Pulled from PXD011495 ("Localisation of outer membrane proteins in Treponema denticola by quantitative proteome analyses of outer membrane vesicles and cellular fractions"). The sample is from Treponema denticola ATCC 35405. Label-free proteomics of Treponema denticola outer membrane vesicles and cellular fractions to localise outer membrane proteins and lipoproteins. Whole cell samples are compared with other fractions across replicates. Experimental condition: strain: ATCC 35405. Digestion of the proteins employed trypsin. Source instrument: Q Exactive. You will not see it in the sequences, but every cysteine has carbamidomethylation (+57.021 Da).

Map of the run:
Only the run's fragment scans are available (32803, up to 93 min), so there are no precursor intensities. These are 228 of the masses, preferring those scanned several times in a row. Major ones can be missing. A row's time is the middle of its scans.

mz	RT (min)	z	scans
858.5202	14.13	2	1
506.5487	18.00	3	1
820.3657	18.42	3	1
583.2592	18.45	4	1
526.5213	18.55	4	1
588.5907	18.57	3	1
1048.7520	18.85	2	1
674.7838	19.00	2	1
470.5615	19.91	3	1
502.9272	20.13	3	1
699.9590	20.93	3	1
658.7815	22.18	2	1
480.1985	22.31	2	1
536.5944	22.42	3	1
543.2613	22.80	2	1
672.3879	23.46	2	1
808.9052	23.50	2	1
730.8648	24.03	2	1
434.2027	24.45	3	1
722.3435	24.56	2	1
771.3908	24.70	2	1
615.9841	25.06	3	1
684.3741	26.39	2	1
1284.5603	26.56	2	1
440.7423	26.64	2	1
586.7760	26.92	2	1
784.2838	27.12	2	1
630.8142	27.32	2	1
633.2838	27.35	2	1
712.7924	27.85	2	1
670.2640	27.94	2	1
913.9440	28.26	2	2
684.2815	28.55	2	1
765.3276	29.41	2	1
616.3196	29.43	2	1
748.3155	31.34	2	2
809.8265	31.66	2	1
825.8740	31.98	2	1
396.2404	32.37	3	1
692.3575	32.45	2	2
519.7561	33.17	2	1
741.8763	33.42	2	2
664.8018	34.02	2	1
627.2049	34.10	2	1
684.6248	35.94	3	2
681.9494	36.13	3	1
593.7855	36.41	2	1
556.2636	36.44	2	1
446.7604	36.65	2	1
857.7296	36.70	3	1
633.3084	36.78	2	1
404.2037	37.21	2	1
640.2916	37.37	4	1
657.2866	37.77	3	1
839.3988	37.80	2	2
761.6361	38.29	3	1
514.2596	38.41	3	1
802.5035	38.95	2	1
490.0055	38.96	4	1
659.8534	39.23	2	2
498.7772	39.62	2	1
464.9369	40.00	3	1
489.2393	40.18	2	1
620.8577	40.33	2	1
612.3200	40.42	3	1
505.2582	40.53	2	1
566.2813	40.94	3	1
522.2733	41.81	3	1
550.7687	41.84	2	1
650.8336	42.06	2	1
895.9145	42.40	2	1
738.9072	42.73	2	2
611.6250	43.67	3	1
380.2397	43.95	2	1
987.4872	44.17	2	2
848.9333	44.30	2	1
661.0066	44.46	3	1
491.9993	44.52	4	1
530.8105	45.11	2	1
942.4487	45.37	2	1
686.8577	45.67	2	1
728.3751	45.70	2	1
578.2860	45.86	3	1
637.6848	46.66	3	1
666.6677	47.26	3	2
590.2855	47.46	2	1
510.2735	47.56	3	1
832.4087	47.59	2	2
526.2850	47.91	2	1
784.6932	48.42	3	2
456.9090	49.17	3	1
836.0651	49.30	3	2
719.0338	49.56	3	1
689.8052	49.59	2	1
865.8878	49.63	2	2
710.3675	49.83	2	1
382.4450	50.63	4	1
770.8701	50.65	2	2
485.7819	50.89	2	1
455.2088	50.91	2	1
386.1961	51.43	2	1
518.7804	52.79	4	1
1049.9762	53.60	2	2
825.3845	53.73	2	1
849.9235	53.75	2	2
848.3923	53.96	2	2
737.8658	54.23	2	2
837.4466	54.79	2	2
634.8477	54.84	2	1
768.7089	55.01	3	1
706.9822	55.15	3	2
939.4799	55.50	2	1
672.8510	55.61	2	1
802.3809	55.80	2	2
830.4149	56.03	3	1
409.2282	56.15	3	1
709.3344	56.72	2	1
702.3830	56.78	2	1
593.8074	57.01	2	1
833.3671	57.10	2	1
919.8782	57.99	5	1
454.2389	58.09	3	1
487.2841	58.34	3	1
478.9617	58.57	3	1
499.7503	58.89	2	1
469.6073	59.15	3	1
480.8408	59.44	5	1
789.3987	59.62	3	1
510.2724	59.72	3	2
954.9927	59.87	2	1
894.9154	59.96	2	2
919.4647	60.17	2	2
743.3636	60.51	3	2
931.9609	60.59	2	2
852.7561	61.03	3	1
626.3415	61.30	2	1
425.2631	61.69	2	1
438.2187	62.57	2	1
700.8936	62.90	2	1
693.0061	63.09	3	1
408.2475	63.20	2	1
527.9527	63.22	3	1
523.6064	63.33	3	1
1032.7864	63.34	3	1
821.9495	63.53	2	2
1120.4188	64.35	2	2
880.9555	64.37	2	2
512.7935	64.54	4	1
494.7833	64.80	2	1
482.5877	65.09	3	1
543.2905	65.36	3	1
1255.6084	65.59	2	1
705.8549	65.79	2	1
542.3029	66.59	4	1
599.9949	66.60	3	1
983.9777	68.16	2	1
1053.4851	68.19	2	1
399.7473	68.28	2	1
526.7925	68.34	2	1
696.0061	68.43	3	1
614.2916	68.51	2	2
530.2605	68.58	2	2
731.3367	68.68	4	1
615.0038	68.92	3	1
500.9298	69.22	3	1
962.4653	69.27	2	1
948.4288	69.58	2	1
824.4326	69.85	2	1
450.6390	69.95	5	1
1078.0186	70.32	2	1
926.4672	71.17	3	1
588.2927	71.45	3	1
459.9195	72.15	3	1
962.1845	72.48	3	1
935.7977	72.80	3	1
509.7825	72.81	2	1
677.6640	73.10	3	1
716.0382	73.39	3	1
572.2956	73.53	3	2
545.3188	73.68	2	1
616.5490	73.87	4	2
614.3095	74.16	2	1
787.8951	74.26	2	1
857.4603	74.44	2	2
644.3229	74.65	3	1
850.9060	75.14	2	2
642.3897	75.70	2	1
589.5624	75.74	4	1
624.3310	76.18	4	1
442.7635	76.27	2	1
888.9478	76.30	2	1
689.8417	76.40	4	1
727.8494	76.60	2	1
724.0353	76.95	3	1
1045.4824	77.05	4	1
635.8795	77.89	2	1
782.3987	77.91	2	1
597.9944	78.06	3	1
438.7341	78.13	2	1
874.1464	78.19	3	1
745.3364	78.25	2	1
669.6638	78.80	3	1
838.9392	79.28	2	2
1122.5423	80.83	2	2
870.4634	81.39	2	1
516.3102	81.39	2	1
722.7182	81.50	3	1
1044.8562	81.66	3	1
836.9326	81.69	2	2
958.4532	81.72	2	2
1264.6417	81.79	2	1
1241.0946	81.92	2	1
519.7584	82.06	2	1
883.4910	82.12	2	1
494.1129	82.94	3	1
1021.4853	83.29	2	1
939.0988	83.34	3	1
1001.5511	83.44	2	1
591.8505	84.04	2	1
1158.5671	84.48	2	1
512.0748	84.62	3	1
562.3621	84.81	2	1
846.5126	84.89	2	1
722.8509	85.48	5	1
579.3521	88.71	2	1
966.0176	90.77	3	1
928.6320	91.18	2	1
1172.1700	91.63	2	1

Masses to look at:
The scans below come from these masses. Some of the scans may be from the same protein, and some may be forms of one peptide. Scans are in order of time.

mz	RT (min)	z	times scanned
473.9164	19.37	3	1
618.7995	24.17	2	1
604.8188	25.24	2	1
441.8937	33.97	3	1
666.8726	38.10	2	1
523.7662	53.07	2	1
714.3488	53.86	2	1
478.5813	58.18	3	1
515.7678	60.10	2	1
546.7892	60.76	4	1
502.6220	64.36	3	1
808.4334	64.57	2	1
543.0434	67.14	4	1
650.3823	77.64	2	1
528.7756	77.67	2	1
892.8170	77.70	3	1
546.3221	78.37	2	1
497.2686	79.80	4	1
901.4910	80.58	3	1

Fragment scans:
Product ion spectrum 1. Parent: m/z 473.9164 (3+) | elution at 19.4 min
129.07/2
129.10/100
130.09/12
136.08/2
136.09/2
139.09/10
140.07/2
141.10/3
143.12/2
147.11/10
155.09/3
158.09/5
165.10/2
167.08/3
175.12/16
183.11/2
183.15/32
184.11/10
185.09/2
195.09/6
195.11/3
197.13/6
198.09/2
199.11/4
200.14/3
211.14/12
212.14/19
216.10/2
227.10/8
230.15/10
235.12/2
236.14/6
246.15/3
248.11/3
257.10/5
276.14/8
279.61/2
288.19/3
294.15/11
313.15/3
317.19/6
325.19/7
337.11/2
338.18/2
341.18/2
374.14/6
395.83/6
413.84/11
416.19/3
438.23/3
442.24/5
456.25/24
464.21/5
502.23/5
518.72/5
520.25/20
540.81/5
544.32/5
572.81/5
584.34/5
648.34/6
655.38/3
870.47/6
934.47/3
Annotated peaks: y(1)-H2O = 129.10, y(1)-NH3 = 130.09, y(1) = 147.11, b(2)-CH4SO = 212.14, y(2)-CH4SO = 230.15, b(2) = 276.14, y(2) = 294.15, b(8)-NH3^2 = 442.24, y(4)-CH4SO = 456.25, y(4)-H2O = 502.23, y(4) = 520.25, y(10)-CH4SO^2 = 540.81, y(10)^2 = 572.81, y(5)-CH4SO = 584.34, y(5) = 648.34, y(6)-CH4SO = 655.38, y(8)-CH4SO = 870.47, y(8) = 934.47
Proposed peptide: M[Oxidation]KPINTAKPEM[Oxidation]K
Certainty: secure, 99%
Close rivals: none found
From: ABC transporter, ATP-binding/permease protein (TDE_0359, Q73QT4)

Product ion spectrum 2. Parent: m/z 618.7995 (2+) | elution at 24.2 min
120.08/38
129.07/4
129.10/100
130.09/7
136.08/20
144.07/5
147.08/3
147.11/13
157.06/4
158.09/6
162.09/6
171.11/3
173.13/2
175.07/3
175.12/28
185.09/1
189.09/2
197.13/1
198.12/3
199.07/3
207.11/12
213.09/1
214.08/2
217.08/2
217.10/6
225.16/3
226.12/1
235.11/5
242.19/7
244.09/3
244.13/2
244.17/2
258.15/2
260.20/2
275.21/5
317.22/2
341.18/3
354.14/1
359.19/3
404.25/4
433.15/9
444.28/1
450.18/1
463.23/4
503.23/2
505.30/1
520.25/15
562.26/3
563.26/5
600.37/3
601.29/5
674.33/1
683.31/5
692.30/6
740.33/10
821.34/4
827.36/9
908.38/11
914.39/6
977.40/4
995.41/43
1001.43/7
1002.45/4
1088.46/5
Annotated peaks: y(1)-NH3 = 158.09, y(1) = 175.12, b(2)-NH3 = 225.16, b(2) = 242.19, y(3)-NH3 = 433.15, y(3) = 450.18, y(9)^2 = 562.26, y(4) = 563.26, y(5) = 692.30, y(6) = 821.34, y(7) = 908.38, y(8)-H2O = 977.40, y(8) = 995.41
Proposed peptide: LKSSEEICDR
Certainty: secure, 99%
Close rivals: none found
From: Conserved domain protein (TDE_0522, Q73QC1)

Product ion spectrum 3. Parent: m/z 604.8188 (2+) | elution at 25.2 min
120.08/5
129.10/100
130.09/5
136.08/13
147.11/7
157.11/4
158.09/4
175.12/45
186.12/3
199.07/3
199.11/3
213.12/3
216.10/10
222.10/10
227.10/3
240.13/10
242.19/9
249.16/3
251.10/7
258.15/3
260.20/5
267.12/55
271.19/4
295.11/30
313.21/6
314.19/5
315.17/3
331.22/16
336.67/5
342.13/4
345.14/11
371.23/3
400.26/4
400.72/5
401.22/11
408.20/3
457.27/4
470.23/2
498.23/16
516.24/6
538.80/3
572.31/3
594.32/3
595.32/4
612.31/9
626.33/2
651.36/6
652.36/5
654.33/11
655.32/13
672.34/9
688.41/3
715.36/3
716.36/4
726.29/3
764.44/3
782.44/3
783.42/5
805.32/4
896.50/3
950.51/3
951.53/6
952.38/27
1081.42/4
Annotated peaks: immonium Y = 136.08, y(1)-H2O = 157.11, y(1)-NH3 = 158.09, y(1) = 175.12, internal PE-CO = 199.11, internal PE = 227.10, internal IK = 242.19, a(2) = 267.12, b(2) = 295.11, y(2)-H2O = 313.21, y(2)-NH3 = 314.19, y(2) = 331.22, y(5)^2 = 336.67, internal PED = 342.13, y(6)^2 = 400.72, b(3) = 408.20, y(7)^2 = 457.27, internal KPED = 470.23, internal PEDR = 498.23, y(8)^2 = 538.80, y(5)-H2O = 654.33, y(5)-NH3 = 655.32, y(5) = 672.34, y(6)-H2O = 782.44, y(6)-NH3 = 783.42, y(7)-NH3 = 896.50
Proposed peptide: MYIKPEDRR picked at isotope +1
Certainty: secure, 99%
Close rivals: none found
From: Conserved domain protein (TDE_0522, Q73QC1)

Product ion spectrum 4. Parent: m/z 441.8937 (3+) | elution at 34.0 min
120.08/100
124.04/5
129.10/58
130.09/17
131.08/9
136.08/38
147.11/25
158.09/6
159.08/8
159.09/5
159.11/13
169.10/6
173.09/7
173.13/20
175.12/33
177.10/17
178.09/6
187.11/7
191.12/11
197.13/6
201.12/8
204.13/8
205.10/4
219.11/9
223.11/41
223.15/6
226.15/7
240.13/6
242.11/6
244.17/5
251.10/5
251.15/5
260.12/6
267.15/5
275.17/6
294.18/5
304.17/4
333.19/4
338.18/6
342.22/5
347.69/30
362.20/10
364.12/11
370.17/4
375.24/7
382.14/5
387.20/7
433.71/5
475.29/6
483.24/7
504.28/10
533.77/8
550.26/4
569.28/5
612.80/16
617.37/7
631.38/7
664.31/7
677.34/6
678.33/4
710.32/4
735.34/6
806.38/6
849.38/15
Annotated peaks: immonium F = 120.08, y(1)-NH3 = 158.09, a(2) = 159.11, b(2)-H2O = 169.10, y(1) = 175.12, b(2) = 187.11, b(3)-H2O = 240.13, internal SAT-H2O = 242.11, internal SAT = 260.12, y(2) = 304.17, y(5)^2 = 347.69, y(7)^2 = 433.71, y(8)^2 = 483.24, y(9)^2 = 533.77, y(10)^2 = 569.28, y(11)^2 = 612.80, y(5)-NH3 = 677.34, y(7)-NH3 = 849.38
Proposed peptide: VSATVGDSFRER
Certainty: secure, 99%
Close rivals: none found
From: Large ribosomal subunit protein bL21 (rplU, Q73LW1)

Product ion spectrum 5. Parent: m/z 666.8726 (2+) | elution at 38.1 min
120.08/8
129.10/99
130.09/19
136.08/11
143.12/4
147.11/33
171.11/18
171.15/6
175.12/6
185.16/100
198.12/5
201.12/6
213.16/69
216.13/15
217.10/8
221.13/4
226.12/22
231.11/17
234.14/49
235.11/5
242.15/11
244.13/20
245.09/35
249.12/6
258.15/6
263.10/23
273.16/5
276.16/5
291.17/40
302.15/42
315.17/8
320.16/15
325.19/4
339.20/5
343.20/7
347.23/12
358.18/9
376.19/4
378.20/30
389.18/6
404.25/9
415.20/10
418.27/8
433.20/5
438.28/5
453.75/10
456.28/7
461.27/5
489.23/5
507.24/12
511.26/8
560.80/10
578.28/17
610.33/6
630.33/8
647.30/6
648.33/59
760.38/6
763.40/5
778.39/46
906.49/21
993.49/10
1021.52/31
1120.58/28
Annotated peaks: y(1)-H2O = 129.10, y(1)-NH3 = 130.09, y(1) = 147.11, a(2) = 185.16, internal LS = 201.12, b(2) = 213.16, y(2)-H2O = 216.13, y(2) = 234.14, internal DK = 244.13, y(3)-H2O = 273.16, y(3) = 291.17, internal VDK = 343.20, y(4) = 378.20, y(9)^2 = 453.75, internal VDKL = 456.28, y(5)-H2O = 489.23, y(5) = 507.24, y(10)^2 = 511.26, y(11)^2 = 560.80, y(6) = 578.28, y(12)^2 = 610.33, y(7)-H2O = 647.30, y(8)-H2O = 760.38, y(8) = 778.39, y(9) = 906.49, y(10) = 1021.52, y(11) = 1120.58
Proposed peptide: LVVDKLSAESGSK
Certainty: secure, 99%
Close rivals: none found
From: Large ribosomal subunit protein bL21 (rplU, Q73LW1)

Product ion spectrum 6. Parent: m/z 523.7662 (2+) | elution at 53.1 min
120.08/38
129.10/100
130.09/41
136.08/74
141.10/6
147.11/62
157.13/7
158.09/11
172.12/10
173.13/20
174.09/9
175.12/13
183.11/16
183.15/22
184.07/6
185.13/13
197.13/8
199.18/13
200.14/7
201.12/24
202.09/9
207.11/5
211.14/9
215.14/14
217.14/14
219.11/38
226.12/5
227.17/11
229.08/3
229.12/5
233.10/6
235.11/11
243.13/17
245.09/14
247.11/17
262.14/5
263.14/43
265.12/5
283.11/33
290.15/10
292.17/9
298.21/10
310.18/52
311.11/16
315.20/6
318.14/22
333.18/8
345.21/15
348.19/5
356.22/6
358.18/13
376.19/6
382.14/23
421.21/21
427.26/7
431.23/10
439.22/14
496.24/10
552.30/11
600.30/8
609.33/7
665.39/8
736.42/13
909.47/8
Annotated peaks: y(1)-H2O = 129.10, y(1)-NH3 = 130.09, immonium Y = 136.08, y(1) = 147.11, b(2)-CH4SO = 247.11, a(2) = 283.11, y(2)-H2O = 292.17, internal ALI = 298.21, y(2) = 310.18, b(2) = 311.11, b(3)-CH4SO = 318.14, internal YAL = 348.19, internal LIE = 356.22, b(3) = 382.14, y(3)-H2O = 421.21, internal ALIE = 427.26, b(4)-CH4SO = 431.23, y(3) = 439.22, y(4) = 552.30, y(5) = 665.39, y(6) = 736.42
Proposed peptide: M[Oxidation]YALIEYK
Certainty: secure, 99%
Close rivals: none found
From: Large ribosomal subunit protein bL21 (rplU, Q73LW1)

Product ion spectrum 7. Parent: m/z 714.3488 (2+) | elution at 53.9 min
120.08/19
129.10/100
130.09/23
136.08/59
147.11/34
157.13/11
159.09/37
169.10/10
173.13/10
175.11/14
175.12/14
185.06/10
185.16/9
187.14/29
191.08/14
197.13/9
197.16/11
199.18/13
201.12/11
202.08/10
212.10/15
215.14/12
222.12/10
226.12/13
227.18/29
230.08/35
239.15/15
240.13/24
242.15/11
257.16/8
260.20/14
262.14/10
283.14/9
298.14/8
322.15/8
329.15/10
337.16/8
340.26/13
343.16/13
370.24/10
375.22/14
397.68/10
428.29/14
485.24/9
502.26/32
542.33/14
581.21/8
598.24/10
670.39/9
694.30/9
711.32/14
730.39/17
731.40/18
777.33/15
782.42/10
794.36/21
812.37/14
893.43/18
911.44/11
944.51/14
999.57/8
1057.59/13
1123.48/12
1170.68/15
Annotated peaks: y(2) = 175.11, b(3) = 337.16, b(7)-H2O^2 = 397.68, b(5)-NH3 = 581.21, b(5) = 598.24, b(6)-NH3 = 694.30, b(6) = 711.32, b(7)-H2O = 794.36, b(7) = 812.37, b(8)-H2O = 893.43, b(8) = 911.44, b(10)-NH3 = 1123.48
Proposed peptide: QAHTCITVDNIVG
Certainty: probable, 90%
Close rivals: none found
From: Large ribosomal subunit protein bL21 (rplU, Q73LW1)
Further peaks fit a co-eluting peptide: KQLINVGMGGPAIK/2 at m/z 713.42, with y(1) = 147.11, b(2) = 257.16, y(2) = 260.20, b(3) = 370.24, y(4) = 428.29, y(6) = 542.33, y(8) = 730.39

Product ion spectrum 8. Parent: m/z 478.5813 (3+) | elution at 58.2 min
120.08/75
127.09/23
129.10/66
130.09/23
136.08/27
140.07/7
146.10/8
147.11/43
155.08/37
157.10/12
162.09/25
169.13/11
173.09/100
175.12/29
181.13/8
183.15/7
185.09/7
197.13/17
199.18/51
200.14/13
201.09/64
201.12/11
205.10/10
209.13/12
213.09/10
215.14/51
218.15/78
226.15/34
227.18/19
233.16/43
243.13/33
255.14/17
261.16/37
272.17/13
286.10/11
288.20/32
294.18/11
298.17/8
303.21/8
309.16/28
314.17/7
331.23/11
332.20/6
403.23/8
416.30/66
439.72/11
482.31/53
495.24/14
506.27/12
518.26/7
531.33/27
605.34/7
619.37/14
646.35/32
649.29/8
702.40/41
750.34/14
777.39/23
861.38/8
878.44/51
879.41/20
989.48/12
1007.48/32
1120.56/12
Annotated peaks: y(1)-H2O = 129.10, y(1)-NH3 = 130.09, y(1) = 147.11, a(2) = 173.09, y(3)-NH3^2 = 200.14, b(2) = 201.09, y(2) = 303.21, b(3) = 314.17, y(3) = 416.30, y(7)^2 = 439.72, y(8)-H2O^2 = 495.24, y(4) = 531.33, y(5) = 646.35, y(6) = 777.39, y(7) = 878.44, y(8)-H2O = 989.48, y(8) = 1007.48, y(9) = 1120.56
Proposed peptide: AEILETMDDLRK
Certainty: secure, 99%
Close rivals: none found
From: Lipoyl synthase (lipA, P61199)

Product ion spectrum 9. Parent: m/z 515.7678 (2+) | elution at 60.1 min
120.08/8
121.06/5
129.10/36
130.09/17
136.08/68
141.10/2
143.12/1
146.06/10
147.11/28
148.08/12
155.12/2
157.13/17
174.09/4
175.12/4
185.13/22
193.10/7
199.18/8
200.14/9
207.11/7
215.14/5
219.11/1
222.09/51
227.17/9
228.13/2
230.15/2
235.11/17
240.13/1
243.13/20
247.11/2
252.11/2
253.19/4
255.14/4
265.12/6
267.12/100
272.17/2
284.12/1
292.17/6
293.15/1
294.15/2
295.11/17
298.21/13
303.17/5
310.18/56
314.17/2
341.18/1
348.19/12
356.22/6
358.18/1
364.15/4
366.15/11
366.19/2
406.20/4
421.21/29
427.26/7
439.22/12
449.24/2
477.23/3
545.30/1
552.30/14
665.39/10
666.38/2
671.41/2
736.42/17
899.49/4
Against scan 6, the neutral mass is about 16.00 Da lighter. The peaks in common include scan 6's y(1), y(2), y(3), y(4), y(5) and y(6). Shifted by that mass: scan 6's b(2) to 295.11, b(3) to 366.15.
Annotated peaks: y(1)-H2O = 129.10, y(1)-NH3 = 130.09, immonium Y = 136.08, y(1) = 147.11, internal AL-CO = 157.13, internal AL = 185.13, internal LI-CO = 199.18, internal YA-CO = 207.11, internal IE-CO = 215.14, internal LI = 227.17, internal YA = 235.11, internal IE = 243.13, a(2) = 267.12, y(2)-H2O = 292.17, y(2)-NH3 = 293.15, b(2) = 295.11, internal ALI = 298.21, y(2) = 310.18, internal YAL = 348.19, internal LIE = 356.22, b(3) = 366.15, internal IEY = 406.20, y(3)-H2O = 421.21, internal ALIE = 427.26, y(3) = 439.22, y(4) = 552.30, y(5) = 665.39, y(6) = 736.42, y(7) = 899.49
Proposed peptide: MYALIEYK
Certainty: secure, 99%
Close rivals: none found
From: Large ribosomal subunit protein bL21 (rplU, Q73LW1)

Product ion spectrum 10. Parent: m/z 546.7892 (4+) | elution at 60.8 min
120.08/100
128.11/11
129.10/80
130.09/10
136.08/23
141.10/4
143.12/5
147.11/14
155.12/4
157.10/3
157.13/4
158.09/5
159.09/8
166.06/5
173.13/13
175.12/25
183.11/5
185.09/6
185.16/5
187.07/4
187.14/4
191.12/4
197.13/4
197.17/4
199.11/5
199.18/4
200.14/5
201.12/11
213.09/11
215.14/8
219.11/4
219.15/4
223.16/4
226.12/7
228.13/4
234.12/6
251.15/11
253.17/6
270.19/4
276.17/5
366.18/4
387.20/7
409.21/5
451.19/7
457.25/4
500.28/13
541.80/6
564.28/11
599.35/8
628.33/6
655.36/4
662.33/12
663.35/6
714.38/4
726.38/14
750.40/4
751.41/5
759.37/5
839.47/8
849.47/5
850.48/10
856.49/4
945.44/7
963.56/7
Annotated peaks: y(1)-NH3 = 158.09, y(1) = 175.12, b(2)-NH3 = 253.17, b(2) = 270.19, y(3)-CH4SO = 387.20, y(3) = 451.19, y(4)-CH4SO = 500.28, b(9)^2 = 541.80, y(4) = 564.28, y(5)-CH4SO = 599.35, b(11)^2 = 655.36, y(5) = 663.35, y(6)-CH4SO = 714.38, b(6) = 726.38, b(7) = 839.47
Proposed peptide: LRPETEIKDLNPDVLM[Oxidation]ER
Certainty: secure, 99%
Close rivals: none found
From: Conserved domain protein (TDE_0522, Q73QC1)

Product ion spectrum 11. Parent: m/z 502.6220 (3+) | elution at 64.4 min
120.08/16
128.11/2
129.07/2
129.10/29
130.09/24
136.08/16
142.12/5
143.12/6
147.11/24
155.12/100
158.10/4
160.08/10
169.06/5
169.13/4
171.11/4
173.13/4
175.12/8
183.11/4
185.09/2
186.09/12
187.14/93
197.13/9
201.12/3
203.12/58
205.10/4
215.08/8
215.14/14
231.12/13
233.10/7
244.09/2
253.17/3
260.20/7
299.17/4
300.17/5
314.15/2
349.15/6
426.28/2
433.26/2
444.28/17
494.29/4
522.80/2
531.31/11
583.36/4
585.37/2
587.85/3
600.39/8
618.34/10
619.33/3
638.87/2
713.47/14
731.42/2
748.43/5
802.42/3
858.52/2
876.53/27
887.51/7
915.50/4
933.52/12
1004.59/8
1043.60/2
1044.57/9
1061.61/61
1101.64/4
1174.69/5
Annotated peaks: y(1)-H2O = 129.10, y(1)-NH3 = 130.09, immonium Y = 136.08, internal IG-CO = 143.12, y(1) = 147.11, internal IG = 171.11, internal SI-CO = 173.13, internal SI-H2O = 183.11, internal PS = 185.09, internal GQ = 186.09, internal TI-CO = 187.14, internal TI-H2O = 197.13, internal SI = 201.12, a(2) = 203.12, internal MT-CO = 205.10, internal MT-H2O = 215.08, internal TI = 215.14, b(2) = 231.12, internal MT = 233.10, y(2) = 260.20, internal IGQ = 299.17, b(3)-H2O = 314.15, internal GQY = 349.15, y(4)-H2O = 426.28, internal YLR = 433.26, y(4) = 444.28, y(8)-NH3^2 = 494.29, y(9)-NH3^2 = 522.80, y(9)^2 = 531.31, y(5)-NH3 = 583.36, y(10)^2 = 587.85, y(5) = 600.39, y(6) = 713.47, y(7)-H2O = 858.52, y(7) = 876.53, y(8) = 1004.59, y(9)-H2O = 1043.60, b(9)-H2O = 1044.57, y(9) = 1061.61, y(10) = 1174.69
Proposed peptide: VMTIGQYLRPSIK
Certainty: secure, 99%
Close rivals: none found
From: Lipoyl synthase (lipA, P61199)

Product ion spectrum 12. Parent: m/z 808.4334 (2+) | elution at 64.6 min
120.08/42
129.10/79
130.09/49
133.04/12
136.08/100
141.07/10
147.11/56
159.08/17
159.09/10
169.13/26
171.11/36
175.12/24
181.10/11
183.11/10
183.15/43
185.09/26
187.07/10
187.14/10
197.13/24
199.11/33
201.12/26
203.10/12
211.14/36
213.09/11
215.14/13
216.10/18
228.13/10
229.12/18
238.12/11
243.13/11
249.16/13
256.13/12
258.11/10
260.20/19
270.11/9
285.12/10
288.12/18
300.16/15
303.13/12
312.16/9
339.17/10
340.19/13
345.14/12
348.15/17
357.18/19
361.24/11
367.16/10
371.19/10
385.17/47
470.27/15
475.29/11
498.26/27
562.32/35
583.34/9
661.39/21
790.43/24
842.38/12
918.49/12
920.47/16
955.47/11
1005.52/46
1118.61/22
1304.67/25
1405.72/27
Annotated peaks: y(1)-H2O = 129.10, y(1)-NH3 = 130.09, y(1) = 147.11, a(2) = 183.15, b(2) = 211.14, internal PTG-H2O = 238.12, internal PTG = 256.13, y(2) = 260.20, internal TGE-H2O = 270.11, internal SNT-H2O = 285.12, internal TGE = 288.12, internal GEL = 300.16, internal SNT = 303.13, internal QEV-H2O = 339.17, internal SQE = 345.14, internal QEV = 357.18, y(3) = 361.24, internal PTGE = 385.17, y(4) = 475.29, b(5) = 498.26, y(5) = 562.32, y(6) = 661.39, y(7) = 790.43, y(8) = 918.49, b(9) = 955.47, y(9) = 1005.52, y(10) = 1118.61, y(12) = 1304.67, y(13) = 1405.72
Proposed peptide: LPTGELSQEVSNTIK
Certainty: secure, 99%
Close rivals: none found
From: Lipoyl synthase (lipA, P61199)

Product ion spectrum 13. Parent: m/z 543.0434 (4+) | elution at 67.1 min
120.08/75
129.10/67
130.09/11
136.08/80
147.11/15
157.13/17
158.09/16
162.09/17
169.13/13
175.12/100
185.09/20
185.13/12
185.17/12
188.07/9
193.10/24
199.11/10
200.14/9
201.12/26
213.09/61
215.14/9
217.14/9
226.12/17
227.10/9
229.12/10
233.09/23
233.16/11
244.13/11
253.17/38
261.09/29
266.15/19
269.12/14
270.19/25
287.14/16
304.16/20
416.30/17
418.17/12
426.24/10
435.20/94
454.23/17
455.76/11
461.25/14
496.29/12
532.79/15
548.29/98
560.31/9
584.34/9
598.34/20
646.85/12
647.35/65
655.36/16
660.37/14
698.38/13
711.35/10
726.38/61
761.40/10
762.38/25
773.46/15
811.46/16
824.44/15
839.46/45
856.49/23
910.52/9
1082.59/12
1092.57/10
Annotated peaks: y(1)-NH3 = 158.09, y(1) = 175.12, internal PD-CO = 185.09, internal PE-CO = 199.11, internal DL-CO = 201.12, internal PD = 213.09, internal PE = 227.10, internal DL = 229.12, internal ME-CO = 233.09, internal KD = 244.13, b(2)-NH3 = 253.17, internal ME = 261.09, b(2) = 270.19, y(2)-NH3 = 287.14, y(2) = 304.16, y(3)-NH3 = 418.17, y(3) = 435.20, b(4) = 496.29, b(9)-H2O^2 = 532.79, y(4) = 548.29, b(10)^2 = 598.34, b(11)-NH3^2 = 646.85, y(5) = 647.35, b(11)^2 = 655.36, a(6) = 698.38, b(6) = 726.38, b(13)^2 = 761.40, y(6) = 762.38, a(7) = 811.46, b(7) = 839.46, b(9) = 1082.59
Proposed peptide: LRPETEIKDLNPDVLMER picked at isotope +1
Certainty: secure, 99%
Close rivals: none found
From: Conserved domain protein (TDE_0522, Q73QC1)

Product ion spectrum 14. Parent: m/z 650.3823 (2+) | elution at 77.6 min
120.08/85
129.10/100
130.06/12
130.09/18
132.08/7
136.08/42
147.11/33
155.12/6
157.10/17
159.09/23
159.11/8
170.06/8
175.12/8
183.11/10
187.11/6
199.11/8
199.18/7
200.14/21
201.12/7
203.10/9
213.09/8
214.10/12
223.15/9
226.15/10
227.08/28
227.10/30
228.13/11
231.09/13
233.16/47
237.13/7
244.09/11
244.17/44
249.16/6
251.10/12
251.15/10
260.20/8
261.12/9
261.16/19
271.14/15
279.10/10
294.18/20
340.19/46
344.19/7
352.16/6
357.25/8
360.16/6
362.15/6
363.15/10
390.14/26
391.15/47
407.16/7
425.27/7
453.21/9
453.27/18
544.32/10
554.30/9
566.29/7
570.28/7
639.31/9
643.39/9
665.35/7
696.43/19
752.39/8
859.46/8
Annotated peaks: immonium F = 120.08, y(1)-H2O = 129.10, y(1)-NH3 = 130.09, y(1) = 147.11, y(2)-H2O = 226.15, a(2) = 233.16, y(2) = 244.17, b(2) = 261.16, internal ELP = 340.19, y(3) = 357.25, internal LPEI = 453.27, y(6) = 696.43
Proposed peptide: LFTELPEILPK
Certainty: secure, 99%
Close rivals: none found
From: S-adenosylmethionine:tRNA ribosyltransferase-isomerase (queA, Q73JQ7)

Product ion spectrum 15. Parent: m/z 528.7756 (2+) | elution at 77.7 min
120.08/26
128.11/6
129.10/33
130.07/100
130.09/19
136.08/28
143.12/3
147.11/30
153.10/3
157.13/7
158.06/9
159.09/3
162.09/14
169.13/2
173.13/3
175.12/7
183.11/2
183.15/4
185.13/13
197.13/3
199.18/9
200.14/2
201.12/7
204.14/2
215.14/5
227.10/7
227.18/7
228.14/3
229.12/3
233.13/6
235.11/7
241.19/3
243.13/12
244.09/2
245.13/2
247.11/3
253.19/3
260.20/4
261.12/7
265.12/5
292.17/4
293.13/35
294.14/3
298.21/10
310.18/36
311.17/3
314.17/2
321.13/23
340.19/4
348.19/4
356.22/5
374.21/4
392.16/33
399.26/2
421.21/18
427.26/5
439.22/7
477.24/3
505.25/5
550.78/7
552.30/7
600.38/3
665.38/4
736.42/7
Relative to scan 9, the neutral mass is about 26.02 Da heavier. Shared peaks include that scan's y(1), y(2), y(3), y(4), y(5) and y(6). Shifted by that mass: that scan's b(2) to 321.13, b(3) to 392.16.
Annotated peaks: y(1)-H2O = 129.10, a(1) = 130.07, y(1)-NH3 = 130.09, immonium Y = 136.08, y(1) = 147.11, internal AL-CO = 157.13, b(1) = 158.06, internal AL = 185.13, internal LI-CO = 199.18, internal IE-CO = 215.14, internal LI = 227.18, internal YA = 235.11, internal IE = 243.13, y(2)-H2O = 292.17, a(2) = 293.13, internal ALI = 298.21, y(2) = 310.18, b(2) = 321.13, internal YAL = 348.19, internal LIE = 356.22, b(3) = 392.16, y(3)-H2O = 421.21, internal ALIE = 427.26, y(3) = 439.22, b(4) = 505.25, y(4) = 552.30, y(5) = 665.38, y(6) = 736.42
Proposed peptide: [Delta:H(2)C(2)]-MYALIEYK
Certainty: probable, 90%
Close rivals: none found
From: Large ribosomal subunit protein bL21 (rplU, Q73LW1)

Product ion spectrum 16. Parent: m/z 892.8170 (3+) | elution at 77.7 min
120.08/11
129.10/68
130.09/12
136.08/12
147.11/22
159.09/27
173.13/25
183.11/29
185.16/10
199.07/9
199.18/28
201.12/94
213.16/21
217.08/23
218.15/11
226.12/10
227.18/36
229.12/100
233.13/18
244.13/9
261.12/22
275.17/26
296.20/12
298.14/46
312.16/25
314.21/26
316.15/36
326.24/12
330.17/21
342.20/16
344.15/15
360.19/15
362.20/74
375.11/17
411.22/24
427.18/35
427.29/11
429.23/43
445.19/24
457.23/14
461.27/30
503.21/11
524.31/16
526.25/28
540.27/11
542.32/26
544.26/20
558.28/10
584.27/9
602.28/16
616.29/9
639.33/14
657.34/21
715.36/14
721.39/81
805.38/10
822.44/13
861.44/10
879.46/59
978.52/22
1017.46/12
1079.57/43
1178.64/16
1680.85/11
Annotated peaks: y(1)-H2O = 129.10, y(1)-NH3 = 130.09, immonium Y = 136.08, y(1) = 147.11, internal VL-CO = 185.16, internal DT-H2O = 199.07, internal LL-CO = 199.18, a(2) = 201.12, internal VL = 213.16, internal DT = 217.08, y(2) = 218.15, internal LL = 227.18, b(2) = 229.12, internal PY-CO = 233.13, internal DK = 244.13, internal PY = 261.12, y(3) = 275.17, internal DTV-H2O = 298.14, internal IDT-H2O = 312.16, a(3) = 314.21, internal DTV = 316.15, internal VLL = 326.24, internal IDT = 330.17, b(3) = 342.20, internal DID = 344.15, internal PYV = 360.19, y(4) = 362.20, internal SDGD = 375.11, internal TVLL = 427.29, a(4) = 429.23, internal DIDT = 445.19, b(4) = 457.23, y(5) = 461.27, b(5)-H2O = 540.27, b(5) = 558.28, b(6)-H2O = 639.33, b(6) = 657.34, y(7) = 721.39, y(8) = 822.44, y(9)-H2O = 861.44, y(9) = 879.46, y(10) = 978.52, y(11) = 1079.57, y(12) = 1178.64, y(17) = 1680.85
Proposed peptide: IDIDTVLLISDGDKVTVGTPYVSGAK
Certainty: secure, 99%
Close rivals: none found
From: Large ribosomal subunit protein bL21 (rplU, Q73LW1)

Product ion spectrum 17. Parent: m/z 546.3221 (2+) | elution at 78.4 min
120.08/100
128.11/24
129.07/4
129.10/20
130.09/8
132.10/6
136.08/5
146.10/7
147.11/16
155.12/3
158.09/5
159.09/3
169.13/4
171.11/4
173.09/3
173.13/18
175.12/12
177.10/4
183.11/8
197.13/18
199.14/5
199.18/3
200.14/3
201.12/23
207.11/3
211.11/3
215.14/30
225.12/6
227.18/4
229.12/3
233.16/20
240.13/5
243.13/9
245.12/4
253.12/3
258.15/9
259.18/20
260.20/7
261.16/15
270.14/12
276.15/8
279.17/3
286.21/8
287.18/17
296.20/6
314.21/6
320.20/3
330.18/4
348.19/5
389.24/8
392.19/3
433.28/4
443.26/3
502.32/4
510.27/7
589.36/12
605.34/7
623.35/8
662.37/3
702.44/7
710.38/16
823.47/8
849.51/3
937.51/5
Annotated peaks: immonium F = 120.08, y(1)-H2O = 129.10, y(1)-NH3 = 130.09, y(1) = 147.11, a(2) = 215.14, b(2)-H2O = 225.12, b(2) = 243.13, y(2)-H2O = 258.15, y(2) = 276.15, internal LSL-H2O = 296.20, internal LSL = 314.21, internal FLS-H2O = 330.18, internal FLS = 348.19, y(3) = 389.24, y(4) = 502.32, y(5) = 589.36, y(6) = 702.44, y(7) = 849.51
Proposed peptide: ELFLSLLEK
Certainty: secure, 98%
Close rivals: none found
From: Conserved domain protein (TDE_0522, Q73QC1)

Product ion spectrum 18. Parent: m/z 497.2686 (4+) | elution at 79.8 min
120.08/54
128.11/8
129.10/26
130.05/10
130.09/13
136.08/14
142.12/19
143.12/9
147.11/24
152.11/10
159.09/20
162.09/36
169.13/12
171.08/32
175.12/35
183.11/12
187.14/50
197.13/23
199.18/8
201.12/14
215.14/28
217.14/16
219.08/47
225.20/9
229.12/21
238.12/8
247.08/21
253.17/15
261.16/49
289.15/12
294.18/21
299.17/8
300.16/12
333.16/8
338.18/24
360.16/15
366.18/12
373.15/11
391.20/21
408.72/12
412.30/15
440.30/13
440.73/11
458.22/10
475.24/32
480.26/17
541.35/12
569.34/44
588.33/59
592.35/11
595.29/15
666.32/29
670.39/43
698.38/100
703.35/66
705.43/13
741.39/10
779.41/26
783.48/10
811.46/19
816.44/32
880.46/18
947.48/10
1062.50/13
Annotated peaks: immonium Y = 136.08, y(1) = 175.12, y(3)^2 = 238.12, b(2)-NH3 = 253.17, internal GIE = 300.16, y(2) = 338.18, internal LDM = 360.16, internal DLH = 366.18, y(6)^2 = 408.72, a(4) = 412.30, b(4) = 440.30, y(3) = 475.24, a(5) = 541.35, b(5) = 569.34, y(4) = 588.33, a(6) = 670.39, b(6) = 698.38, y(5) = 703.35, a(7) = 783.48, b(7) = 811.46, y(6) = 816.44, y(7) = 947.48, y(8) = 1062.50
Proposed peptide: LRGIEEILDMLDLHYR
Certainty: secure, 99%
Close rivals: none found
From: Conserved domain protein (TDE_0522, Q73QC1)

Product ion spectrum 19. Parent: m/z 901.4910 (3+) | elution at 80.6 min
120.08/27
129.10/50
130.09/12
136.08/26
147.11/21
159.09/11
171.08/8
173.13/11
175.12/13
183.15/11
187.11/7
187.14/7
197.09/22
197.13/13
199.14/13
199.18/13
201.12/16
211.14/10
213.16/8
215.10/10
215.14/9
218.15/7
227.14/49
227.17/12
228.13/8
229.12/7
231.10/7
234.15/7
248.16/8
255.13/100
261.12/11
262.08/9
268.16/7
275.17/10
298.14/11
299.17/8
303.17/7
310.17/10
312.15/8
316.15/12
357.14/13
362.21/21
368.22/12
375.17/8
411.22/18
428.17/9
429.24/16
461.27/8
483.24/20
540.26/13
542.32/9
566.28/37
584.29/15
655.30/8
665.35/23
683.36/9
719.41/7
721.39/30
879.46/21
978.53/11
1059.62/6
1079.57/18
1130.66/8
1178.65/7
Against scan 16, this peptide measures about 26.02 Da heavier. The peaks in common include that scan's y(3), y(4), y(5), y(7), y(9), y(10), y(11) and y(12). Shifted by that mass: scan 16's b(2) to 255.13, b(3) to 368.22, b(4) to 483.24, b(5) to 584.29, b(6) to 683.36.
Annotated peaks: y(1)-H2O = 129.10, y(1)-NH3 = 130.09, immonium Y = 136.08, y(1) = 147.11, internal VS = 187.11, internal LL-CO = 199.18, y(2)-NH3 = 201.12, internal VL = 213.16, y(2) = 218.15, a(2) = 227.14, internal LL = 227.17, internal DI = 229.12, b(2) = 255.13, internal PY = 261.12, y(3) = 275.17, internal DTV-H2O = 298.14, internal DTV = 316.15, y(4) = 362.21, b(3) = 368.22, internal IDTV = 429.24, y(5) = 461.27, b(4) = 483.24, b(5)-H2O = 566.28, b(5) = 584.29, b(6)-H2O = 665.35, b(6) = 683.36, y(7) = 721.39, y(9) = 879.46, y(10) = 978.53, y(11) = 1079.57, y(12) = 1178.65
Proposed peptide: [Delta:H(2)C(2)]-IDIDTVLLISDGDKVTVGTPYVSGAK
Certainty: probable, 90%
Close rivals: none found
From: Large ribosomal subunit protein bL21 (rplU, Q73LW1)

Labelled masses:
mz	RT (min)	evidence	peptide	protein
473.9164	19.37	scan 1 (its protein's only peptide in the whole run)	M[Oxidation]KPINTAKPEM[Oxidation]K	ABC transporter, ATP-binding/permease protein (Q73QT4) (rests on one peptide)
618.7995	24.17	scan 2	LKSSEEICDR	Conserved domain protein (Q73QC1)
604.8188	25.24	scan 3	MYIKPEDRR picked at isotope +1	Conserved domain protein (Q73QC1)
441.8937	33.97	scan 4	VSATVGDSFRER	rplU
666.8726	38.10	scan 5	LVVDKLSAESGSK	rplU
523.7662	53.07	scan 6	M[Oxidation]YALIEYK	rplU
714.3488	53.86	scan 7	QAHTCITVDNIVG	rplU
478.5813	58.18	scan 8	AEILETMDDLRK	lipA
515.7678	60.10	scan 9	MYALIEYK	rplU
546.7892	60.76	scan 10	LRPETEIKDLNPDVLM[Oxidation]ER	Conserved domain protein (Q73QC1)
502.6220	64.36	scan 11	VMTIGQYLRPSIK	lipA
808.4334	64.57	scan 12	LPTGELSQEVSNTIK	lipA
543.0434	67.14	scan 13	LRPETEIKDLNPDVLMER picked at isotope +1	Conserved domain protein (Q73QC1)
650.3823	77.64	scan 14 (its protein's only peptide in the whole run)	LFTELPEILPK	queA (rests on one peptide)
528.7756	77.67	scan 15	[Delta:H(2)C(2)]-MYALIEYK	rplU
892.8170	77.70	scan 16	IDIDTVLLISDGDKVTVGTPYVSGAK	rplU
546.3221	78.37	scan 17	ELFLSLLEK	Conserved domain protein (Q73QC1)
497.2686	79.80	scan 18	LRGIEEILDMLDLHYR	Conserved domain protein (Q73QC1)
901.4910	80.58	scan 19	[Delta:H(2)C(2)]-IDIDTVLLISDGDKVTVGTPYVSGAK	rplU

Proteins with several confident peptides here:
- Scans 2, 3, 10, 13, 17 and 18: 5 peptides of Conserved domain protein (TDE_0522, Q73QC1). These scans cover residues 1-9, 38-47, 72-80, 158-173 and 183-200 of its 221 residues.
- Scans 4, 5, 6, 7, 9, 15, 16 and 19: 5 peptides of Large ribosomal subunit protein bL21 (rplU, Q73LW1). These scans cover residues 1-8, 20-70 and 91-103 of its 103 residues.
- Scans 8, 11 and 12: 3 peptides of Lipoyl synthase (lipA, P61199). These scans cover residues 22-36, 216-227 and 232-244 of its 290 residues.